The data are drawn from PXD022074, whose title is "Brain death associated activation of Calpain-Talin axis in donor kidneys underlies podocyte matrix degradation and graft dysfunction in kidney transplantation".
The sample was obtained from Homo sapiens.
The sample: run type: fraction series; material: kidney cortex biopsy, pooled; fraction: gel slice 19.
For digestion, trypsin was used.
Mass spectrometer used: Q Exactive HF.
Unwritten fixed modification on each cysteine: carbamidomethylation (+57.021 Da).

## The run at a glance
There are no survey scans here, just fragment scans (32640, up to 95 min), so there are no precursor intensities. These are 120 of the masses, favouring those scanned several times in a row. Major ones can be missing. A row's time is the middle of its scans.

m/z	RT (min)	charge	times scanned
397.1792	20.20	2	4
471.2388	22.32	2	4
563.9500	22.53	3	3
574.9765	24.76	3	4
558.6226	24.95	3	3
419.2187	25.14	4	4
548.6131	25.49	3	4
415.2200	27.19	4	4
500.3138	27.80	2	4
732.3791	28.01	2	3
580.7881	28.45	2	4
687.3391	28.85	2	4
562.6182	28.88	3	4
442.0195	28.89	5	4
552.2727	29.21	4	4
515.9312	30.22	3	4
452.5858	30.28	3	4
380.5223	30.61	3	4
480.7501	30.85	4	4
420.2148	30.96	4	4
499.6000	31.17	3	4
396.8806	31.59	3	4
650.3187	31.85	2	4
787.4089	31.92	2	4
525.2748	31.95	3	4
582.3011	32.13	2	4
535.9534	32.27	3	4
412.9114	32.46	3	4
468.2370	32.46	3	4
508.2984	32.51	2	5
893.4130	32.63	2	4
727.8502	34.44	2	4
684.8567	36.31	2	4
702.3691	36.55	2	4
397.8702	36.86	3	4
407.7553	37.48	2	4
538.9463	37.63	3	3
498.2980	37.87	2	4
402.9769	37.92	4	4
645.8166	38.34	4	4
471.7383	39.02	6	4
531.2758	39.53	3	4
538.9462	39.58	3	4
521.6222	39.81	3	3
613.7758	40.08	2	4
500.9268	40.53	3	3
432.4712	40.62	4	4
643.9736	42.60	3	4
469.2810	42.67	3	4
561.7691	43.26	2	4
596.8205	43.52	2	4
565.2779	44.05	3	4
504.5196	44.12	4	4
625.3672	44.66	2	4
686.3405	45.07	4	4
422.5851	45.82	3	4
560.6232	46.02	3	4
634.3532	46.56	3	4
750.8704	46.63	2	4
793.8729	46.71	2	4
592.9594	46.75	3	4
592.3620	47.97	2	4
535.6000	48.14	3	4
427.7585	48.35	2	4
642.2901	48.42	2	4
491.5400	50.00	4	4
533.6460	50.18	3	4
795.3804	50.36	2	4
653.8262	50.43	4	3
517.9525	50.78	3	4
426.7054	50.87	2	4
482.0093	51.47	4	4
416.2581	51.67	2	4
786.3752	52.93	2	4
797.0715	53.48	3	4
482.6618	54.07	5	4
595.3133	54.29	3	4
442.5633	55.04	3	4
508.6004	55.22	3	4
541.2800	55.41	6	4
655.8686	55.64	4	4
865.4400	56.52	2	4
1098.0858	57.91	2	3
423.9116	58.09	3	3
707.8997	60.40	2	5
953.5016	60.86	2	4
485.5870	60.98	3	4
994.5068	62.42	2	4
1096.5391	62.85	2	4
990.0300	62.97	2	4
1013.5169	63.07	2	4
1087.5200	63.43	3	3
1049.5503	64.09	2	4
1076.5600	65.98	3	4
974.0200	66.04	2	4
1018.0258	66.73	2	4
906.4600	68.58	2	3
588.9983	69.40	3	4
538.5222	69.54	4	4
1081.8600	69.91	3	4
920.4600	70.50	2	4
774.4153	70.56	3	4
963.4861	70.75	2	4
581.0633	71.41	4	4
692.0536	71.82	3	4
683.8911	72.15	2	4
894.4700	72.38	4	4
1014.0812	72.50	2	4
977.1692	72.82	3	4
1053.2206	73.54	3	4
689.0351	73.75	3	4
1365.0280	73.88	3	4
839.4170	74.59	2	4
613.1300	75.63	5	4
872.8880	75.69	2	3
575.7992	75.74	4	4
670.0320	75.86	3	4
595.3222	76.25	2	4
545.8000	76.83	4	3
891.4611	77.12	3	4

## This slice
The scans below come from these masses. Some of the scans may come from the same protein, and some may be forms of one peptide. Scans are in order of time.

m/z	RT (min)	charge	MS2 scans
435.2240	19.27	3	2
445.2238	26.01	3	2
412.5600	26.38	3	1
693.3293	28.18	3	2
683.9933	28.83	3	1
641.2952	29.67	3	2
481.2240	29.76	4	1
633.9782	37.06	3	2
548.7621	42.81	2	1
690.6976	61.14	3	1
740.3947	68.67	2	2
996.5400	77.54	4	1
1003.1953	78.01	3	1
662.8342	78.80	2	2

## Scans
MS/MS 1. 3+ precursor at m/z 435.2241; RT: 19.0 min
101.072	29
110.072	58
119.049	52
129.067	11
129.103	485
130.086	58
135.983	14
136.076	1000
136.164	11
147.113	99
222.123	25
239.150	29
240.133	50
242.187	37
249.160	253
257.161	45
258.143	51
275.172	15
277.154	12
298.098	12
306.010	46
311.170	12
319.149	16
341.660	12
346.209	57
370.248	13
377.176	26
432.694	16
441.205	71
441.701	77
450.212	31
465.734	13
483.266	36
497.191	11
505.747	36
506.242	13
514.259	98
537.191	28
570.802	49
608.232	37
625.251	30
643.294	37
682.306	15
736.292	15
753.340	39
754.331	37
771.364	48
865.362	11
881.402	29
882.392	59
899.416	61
Call: YLKQQCHAQK
Conf.: confident
Close rivals: none in contention
Peaks accounted for: imm Q 101.072, imm H 110.072, y1-H2O 129.103, y1-NH3 130.086, imm Y 136.076, y1 147.113, int. LK 242.187, a2 249.160, y2-H2O 257.161, y2-NH3 258.143, y2 275.172, b2 277.154, int. CH 298.098, y3 346.209, y7-NH3++ 441.701, y7++ 450.212, y4 483.266, int. QCHA 497.191, y8-NH3++ 505.747, b8-H2O++ 506.242, y8++ 514.259, y9++ 570.802, y5 643.294, y6-NH3 754.331, y6 771.364, y7-NH3 882.392, y7 899.416

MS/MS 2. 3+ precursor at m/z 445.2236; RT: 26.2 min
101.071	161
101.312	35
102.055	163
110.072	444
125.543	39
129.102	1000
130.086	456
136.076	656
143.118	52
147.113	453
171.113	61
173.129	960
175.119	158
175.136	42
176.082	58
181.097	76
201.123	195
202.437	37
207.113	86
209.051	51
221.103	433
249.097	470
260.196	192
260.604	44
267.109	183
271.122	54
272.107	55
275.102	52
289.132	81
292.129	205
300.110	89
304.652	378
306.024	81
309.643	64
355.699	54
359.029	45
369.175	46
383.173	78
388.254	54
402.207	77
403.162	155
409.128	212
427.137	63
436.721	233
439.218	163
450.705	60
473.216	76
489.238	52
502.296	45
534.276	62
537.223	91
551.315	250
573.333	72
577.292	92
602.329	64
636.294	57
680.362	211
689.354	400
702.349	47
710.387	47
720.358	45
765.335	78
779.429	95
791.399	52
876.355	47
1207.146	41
Call: EHCKVEYQIK
Conf.: confident
Close rivals: none in contention
Peaks accounted for: imm Q 101.071, a1 102.055, imm H 110.072, y1-H2O 129.102, y1-NH3 130.086, imm Y 136.076, y1 147.113, b2-H2O 249.097, y2 260.196, b2 267.109, int. CK 289.132, int. YQ 292.129, b6-H2O++ 383.173, y3 388.254, y9+++ 402.207, b3-H2O 409.128, b3 427.137, parent-H2O+++ 439.218, y8++ 534.276, b4-H2O 537.223, y4 551.315, b5-H2O 636.294, y5 680.362, b6-H2O 765.335, y6 779.429

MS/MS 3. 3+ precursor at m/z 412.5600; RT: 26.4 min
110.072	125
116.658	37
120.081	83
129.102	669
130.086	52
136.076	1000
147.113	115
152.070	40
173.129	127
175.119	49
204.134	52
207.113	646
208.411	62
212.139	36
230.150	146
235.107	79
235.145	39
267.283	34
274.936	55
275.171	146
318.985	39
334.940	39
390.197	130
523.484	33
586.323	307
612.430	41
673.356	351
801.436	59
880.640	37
Call: AYVTKSPVDAGK
Conf.: confident
Close rivals: none in contention
Peaks accounted for: y1-H2O 129.102, y1-NH3 130.086, imm Y 136.076, y1 147.113, y2 204.134, a2 207.113, int. TK-H2O 212.139, int. TK 230.150, b2 235.107, y3 275.171, y4 390.197, y6 586.323, y7 673.356, y8 801.436

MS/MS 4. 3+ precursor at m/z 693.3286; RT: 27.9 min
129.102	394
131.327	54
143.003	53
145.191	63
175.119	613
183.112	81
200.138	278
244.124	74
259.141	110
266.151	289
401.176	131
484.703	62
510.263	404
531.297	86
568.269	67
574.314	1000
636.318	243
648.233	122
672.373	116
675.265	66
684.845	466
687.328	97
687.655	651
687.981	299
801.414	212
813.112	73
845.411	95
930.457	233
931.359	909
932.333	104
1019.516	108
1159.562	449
Call: REDCSPADKPYIDEARR
Conf.: probable
Close rivals: none in contention
Peaks accounted for: y1 175.119, y4++ 266.151, b3 401.176, y8++ 510.263, y4 531.297, y9++ 574.314, b5 648.233, parent-H2O+++ 687.328, parent-NH3+++ 687.655, b8 931.359, y8 1019.516
Probable second peptide in the scan: QVTQEEGQQLAR, charge 2, m/z 693.85; its peaks: y6 672.373, y7 801.414, y8 930.457, y10 1159.562

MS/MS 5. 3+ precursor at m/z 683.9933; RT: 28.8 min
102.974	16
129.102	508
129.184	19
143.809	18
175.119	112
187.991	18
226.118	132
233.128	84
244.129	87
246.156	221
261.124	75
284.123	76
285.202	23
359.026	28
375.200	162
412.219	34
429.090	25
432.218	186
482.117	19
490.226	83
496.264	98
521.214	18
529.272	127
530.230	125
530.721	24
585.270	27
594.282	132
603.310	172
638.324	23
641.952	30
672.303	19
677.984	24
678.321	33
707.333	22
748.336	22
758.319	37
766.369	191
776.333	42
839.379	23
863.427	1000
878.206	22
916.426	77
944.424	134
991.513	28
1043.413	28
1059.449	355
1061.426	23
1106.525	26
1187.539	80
Call: KREDCSPADKPYIDEAR
Conf.: confident
Close rivals: none in contention
Peaks accounted for: y1 175.119, int. PY-CO 233.128, int. DK 244.129, y2 246.156, int. PY 261.124, int. PAD 284.123, b2 285.202, y3 375.200, int. PADK 412.219, y7++ 432.218, y4 490.226, y8++ 496.264, b4 529.272, b9++ 530.230, b10-H2O++ 585.270, b10++ 594.282, y5 603.310, parent-H2O+++ 677.984, parent-NH3+++ 678.321, a6 748.336, b6-H2O 758.319, y6 766.369, b6 776.333, y7 863.427, a8 916.426, b8 944.424, y8 991.513, b9 1059.449, b10 1187.539

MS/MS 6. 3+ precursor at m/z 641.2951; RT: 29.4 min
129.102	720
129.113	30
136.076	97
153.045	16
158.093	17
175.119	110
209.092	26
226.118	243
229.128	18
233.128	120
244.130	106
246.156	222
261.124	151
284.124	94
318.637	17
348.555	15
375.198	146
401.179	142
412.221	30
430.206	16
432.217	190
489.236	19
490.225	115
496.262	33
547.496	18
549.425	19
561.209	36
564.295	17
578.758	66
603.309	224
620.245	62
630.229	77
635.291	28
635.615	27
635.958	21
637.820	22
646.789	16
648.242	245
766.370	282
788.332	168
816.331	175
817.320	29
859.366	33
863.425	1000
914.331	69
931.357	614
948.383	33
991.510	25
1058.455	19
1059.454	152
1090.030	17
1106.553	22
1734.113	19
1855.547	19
Relative to scan 5, this peptide measures about 128.09 Da lighter. The peaks in common include scan 5's y3, y4, y5, y6, y7, y7++, y8 and y8++. Moved by the same mass: that scan's b4 to 401.179 (b3 here), b6 to 648.242 (b5 here), b8 to 816.331 (b7 here), b9 to 931.357 (b8 here), b10 to 1059.454 (b9 here).
Call: REDCSPADKPYIDEAR
Conf.: confident
Close rivals: none in contention
Peaks accounted for: a1 129.113, imm Y 136.076, y1-NH3 158.093, y1 175.119, y2-NH3 229.128, int. PY-CO 233.128, int. DK 244.130, y2 246.156, int. PY 261.124, int. PAD 284.124, y3 375.198, b3 401.179, int. PADK 412.221, y7++ 432.217, int. PYID 489.236, y4 490.225, y8++ 496.262, b4 561.209, b10++ 578.758, y5 603.309, a5 620.245, b5-H2O 630.229, parent-H2O+++ 635.291, parent-NH3+++ 635.615, y11++ 637.820, b5 648.242, y6 766.370, a7 788.332, b7 816.331, y7 863.425, b8-NH3 914.331, b8 931.357, y8 991.510, b9 1059.454, y9 1106.553

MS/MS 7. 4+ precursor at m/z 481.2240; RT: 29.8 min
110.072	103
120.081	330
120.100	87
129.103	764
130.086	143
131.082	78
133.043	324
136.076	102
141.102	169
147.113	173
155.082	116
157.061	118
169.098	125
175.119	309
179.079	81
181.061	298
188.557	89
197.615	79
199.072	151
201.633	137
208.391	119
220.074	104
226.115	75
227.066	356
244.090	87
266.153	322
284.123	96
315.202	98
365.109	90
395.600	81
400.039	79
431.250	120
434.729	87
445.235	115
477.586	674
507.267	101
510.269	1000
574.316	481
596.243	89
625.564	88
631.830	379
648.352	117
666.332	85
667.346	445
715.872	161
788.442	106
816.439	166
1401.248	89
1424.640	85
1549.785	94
Relative to scan 4, the neutral mass is about 156.10 Da lighter. Shared peaks include that scan's y1, y4++, y8++ and y9++.
Call: EDCSPADKPYIDEARR
Conf.: confident
Close rivals: none in contention
Peaks accounted for: imm C(cam) 133.043, imm Y 136.076, int. PA-CO 141.102, int. PA 169.098, y1 175.119, y3++ 201.633, b2-H2O 227.066, y4++ 266.153, int. PAD 284.123, y11+++ 445.235, y12+++ 477.586, y8++ 510.269, y9++ 574.316, y10++ 631.830, y11++ 667.346, y12++ 715.872

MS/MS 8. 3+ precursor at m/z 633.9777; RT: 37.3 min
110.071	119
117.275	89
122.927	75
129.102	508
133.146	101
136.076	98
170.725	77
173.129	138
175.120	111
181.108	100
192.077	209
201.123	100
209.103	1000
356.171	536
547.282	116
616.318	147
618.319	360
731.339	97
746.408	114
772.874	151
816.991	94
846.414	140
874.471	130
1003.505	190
Call: AHFPEDTVEQKAESVGR
Conf.: confident
Close rivals: none in contention
Peaks accounted for: imm H 110.071, int. TV-CO 173.129, y1 175.120, a2 181.108, int. TV 201.123, b2 209.103, b3 356.171, y5 547.282, y6 618.319, y7 746.408, y14++ 772.874, y15++ 846.414, y8 874.471, y9 1003.505

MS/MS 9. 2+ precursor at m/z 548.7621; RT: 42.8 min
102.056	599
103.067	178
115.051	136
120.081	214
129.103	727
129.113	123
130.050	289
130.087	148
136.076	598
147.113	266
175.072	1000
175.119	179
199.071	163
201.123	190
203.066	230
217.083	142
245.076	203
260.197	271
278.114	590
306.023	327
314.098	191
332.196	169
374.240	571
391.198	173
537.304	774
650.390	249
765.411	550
Call: DSEDIYNLK
Conf.: confident
Close rivals: none in contention
Peaks accounted for: imm E 102.056, y1-H2O 129.103, y1-NH3 130.087, imm Y 136.076, y1 147.113, a2 175.072, int. SE-H2O 199.071, b2 203.066, int. SE 217.083, int. ED 245.076, y2 260.197, int. YN 278.114, b3-H2O 314.098, y3 374.240, int. IYN 391.198, y4 537.304, y5 650.390, y6 765.411

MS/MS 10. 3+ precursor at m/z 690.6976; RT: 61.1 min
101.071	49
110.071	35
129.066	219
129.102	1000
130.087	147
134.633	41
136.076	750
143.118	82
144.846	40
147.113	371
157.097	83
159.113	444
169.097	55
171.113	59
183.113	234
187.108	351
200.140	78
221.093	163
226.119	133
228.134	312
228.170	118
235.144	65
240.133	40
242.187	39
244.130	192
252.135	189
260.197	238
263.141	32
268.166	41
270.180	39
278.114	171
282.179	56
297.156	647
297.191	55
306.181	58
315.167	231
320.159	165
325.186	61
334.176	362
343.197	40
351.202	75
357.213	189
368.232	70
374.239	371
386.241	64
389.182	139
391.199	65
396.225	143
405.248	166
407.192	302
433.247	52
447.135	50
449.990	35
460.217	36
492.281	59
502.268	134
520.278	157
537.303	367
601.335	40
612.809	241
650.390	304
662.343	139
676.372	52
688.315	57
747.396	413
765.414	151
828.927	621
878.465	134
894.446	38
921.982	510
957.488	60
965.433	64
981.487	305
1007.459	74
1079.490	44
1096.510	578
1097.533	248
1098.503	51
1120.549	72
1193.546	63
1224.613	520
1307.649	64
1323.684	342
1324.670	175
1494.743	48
Against scan 9, this peptide measures about 973.56 Da heavier. The peaks in common include scan 9's y1, y2, y3, y4, y5 and y6.
Call: AGVSVYGIVKDSEDIYNLK
Conf.: confident
Close rivals: none in contention
Peaks accounted for: a2 101.071, b2 129.066, y1-H2O 129.102, y1-NH3 130.087, imm Y 136.076, int. GI-CO 143.118, y1 147.113, int. GV 157.097, int. VS-CO 159.113, int. VS-H2O 169.097, int. GI 171.113, int. VS 187.108, a3 200.140, int. YG 221.093, b3 228.134, int. VK 228.170, int. VY-CO 235.144, y2-H2O 242.187, int. KD 244.130, y2 260.197, int. VY 263.141, int. GIV 270.180, int. YN 278.114, b4-H2O 297.156, b4 315.167, int. VYG 320.159, int. YGI 334.176, int. VKD 343.197, y3-NH3 357.213, y3 374.239, int. IYN 391.199, b5-H2O 396.225, int. SVYG 407.192, int. VYGI 433.247, int. DSED 447.135, y4-NH3 520.278, y4 537.303, y10++ 612.809, y5 650.390, y11++ 662.343, b8 747.396, y6 765.414, y14++ 828.927, y15++ 878.465, y7 894.446, y16++ 921.982, y8 981.487, y9-NH3 1079.490, y9 1096.510, y10 1224.613, y11 1323.684

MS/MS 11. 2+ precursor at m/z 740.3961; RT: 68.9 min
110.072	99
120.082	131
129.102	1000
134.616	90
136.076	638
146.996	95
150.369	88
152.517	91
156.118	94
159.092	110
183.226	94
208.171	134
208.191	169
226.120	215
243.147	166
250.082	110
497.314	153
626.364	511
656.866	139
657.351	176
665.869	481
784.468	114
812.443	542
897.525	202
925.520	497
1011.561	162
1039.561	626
Call: RNLIEWLNKYM
Conf.: confident
Close rivals: none in contention
Peaks accounted for: imm Y 136.076, imm W 159.092, b4 497.314, b5 626.364, b10-H2O++ 656.866, b10-NH3++ 657.351, b10++ 665.869, b6 812.443, a7 897.525, b7 925.520, b8 1039.561

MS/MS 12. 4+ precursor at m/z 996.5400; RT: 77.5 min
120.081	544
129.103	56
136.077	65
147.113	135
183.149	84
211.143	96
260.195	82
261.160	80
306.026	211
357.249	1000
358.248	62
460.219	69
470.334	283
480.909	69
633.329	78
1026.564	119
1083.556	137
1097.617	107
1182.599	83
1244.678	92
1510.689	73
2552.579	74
Call: AGVSVYGIVKDSEDIYNLKNPTLFIFAENDVVIPLK at M+2
Conf.: probable
Close rivals: none in contention
Peaks accounted for: imm F 120.081, y1-H2O 129.103, imm Y 136.077, y1 147.113, int. IP-CO 183.149, int. IP 211.143, y2 260.195, int. LF 261.160, y3 357.249, y4 470.334, y9 1026.564, b20++ 1083.556, y10 1097.617, b22++ 1182.599, y11 1244.678

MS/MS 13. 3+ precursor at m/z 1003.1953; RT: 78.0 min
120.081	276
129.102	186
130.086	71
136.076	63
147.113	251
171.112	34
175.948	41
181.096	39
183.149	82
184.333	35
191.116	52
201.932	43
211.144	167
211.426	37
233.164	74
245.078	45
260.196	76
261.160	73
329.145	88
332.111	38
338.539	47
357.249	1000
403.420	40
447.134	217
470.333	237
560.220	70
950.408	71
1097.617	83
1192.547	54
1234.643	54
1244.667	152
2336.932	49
Call: DSEDIYNLKNPTLFIFAENDVVIPLK
Conf.: probable
Close rivals: none in contention
Peaks accounted for: imm F 120.081, y1-H2O 129.102, y1-NH3 130.086, imm Y 136.076, y1 147.113, int. IP-CO 183.149, int. IP 211.144, int. LF-CO 233.164, int. ED 245.078, y2 260.196, int. LF 261.160, int. NDV 329.145, b3 332.111, y3 357.249, b4 447.134, y4 470.333, b5 560.220, b8 950.408, y10 1097.617, b10 1192.547

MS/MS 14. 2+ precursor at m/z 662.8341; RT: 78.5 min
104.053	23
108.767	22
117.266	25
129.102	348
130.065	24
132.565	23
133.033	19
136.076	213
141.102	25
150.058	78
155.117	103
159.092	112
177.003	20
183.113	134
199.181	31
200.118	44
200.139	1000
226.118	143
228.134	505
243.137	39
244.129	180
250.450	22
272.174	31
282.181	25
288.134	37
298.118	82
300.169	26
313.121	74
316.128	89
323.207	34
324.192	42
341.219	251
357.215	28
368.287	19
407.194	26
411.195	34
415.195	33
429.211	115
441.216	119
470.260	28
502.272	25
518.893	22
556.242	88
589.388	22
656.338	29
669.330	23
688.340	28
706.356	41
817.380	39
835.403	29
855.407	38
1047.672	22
Call: NLIEWLN(deam)KYM
Conf.: confident
Close rivals: none in contention
Peaks accounted for: imm M 104.053, imm Y 136.076, y1 150.058, imm W 159.092, a2 200.139, b2 228.134, int. N(deam)K 244.129, int. WL-CO 272.174, int. EW-CO 288.134, int. EW-H2O 298.118, int. WL 300.169, y2 313.121, int. EW 316.128, b3-H2O 323.207, b3-NH3 324.192, b3 341.219, int. LN(deam)K 357.215, int. N(deam)KY 407.194, int. WLN(deam) 415.195, int. IEW 429.211, y3 441.216, b4 470.260, y4 556.242, b5 656.338, y5 669.330, y6 855.407

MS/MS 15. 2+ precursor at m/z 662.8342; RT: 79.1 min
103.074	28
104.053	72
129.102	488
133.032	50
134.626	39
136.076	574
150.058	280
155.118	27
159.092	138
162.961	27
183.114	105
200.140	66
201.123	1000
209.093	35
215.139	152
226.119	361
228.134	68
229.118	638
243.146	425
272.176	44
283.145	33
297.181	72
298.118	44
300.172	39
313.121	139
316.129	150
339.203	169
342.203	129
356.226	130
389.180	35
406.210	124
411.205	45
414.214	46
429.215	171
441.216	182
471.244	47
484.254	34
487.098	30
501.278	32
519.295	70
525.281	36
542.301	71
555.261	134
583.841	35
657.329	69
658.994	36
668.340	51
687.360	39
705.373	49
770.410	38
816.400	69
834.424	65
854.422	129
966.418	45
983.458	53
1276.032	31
The same precursor as scan 14. A modification may sit on another residue here, which would move the fragments between the two sites. Recurring here: scan 14's y1, y2 and y3.
Call: N(deam)LIEWLNKYM
Conf.: confident
Close rivals: none in contention
Peaks accounted for: imm M 104.053, imm Y 136.076, y1 150.058, imm W 159.092, int. LN-CO 200.140, a2 201.123, int. LN 228.134, b2 229.118, int. NK 243.146, int. WL-CO 272.176, int. EW-H2O 298.118, int. WL 300.172, y2 313.121, int. EW 316.129, b3 342.203, int. LNK 356.226, int. NKY 406.210, int. IEW-H2O 411.205, int. WLN 414.214, int. IEW 429.215, y3 441.216, b4 471.244, int. LNKY 519.295, int. LIEW 542.301, y4 555.261, b5 657.329, y5 668.340, b6 770.410, y6 854.422, y7 983.458

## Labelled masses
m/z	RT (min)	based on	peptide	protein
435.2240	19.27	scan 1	YLKQQCHAQK	CMBL
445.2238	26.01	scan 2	EHCKVEYQIK	CMBL
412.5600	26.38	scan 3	AYVTKSPVDAGK	CMBL
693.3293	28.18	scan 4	REDCSPADKPYIDEARR	CMBL
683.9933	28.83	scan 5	KREDCSPADKPYIDEAR	CMBL
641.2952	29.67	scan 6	REDCSPADKPYIDEAR	CMBL
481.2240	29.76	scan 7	EDCSPADKPYIDEARR	CMBL
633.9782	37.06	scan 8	AHFPEDTVEQKAESVGR	ACSF2
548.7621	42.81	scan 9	DSEDIYNLK	CMBL
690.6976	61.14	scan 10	AGVSVYGIVKDSEDIYNLK	CMBL
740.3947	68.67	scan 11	RNLIEWLNKYM	CMBL
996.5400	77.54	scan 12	AGVSVYGIVKDSEDIYNLKNPTLFIFAENDVVIPLK at M+2	CMBL
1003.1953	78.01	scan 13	DSEDIYNLKNPTLFIFAENDVVIPLK	CMBL
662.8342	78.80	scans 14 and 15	NLIEWLN(deam)KYM	CMBL

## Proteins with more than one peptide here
- Scans 1, 2, 3, 4, 5, 6, 7, 9, 10, 11, 12, 13, 14 and 15: 13 peptides of Carboxymethylenebutenolidase homolog (CMBL, Q96DG6). These scans cover residues 32-43, 116-125, 150-185, 196-205 and 218-245 of its 245 residues.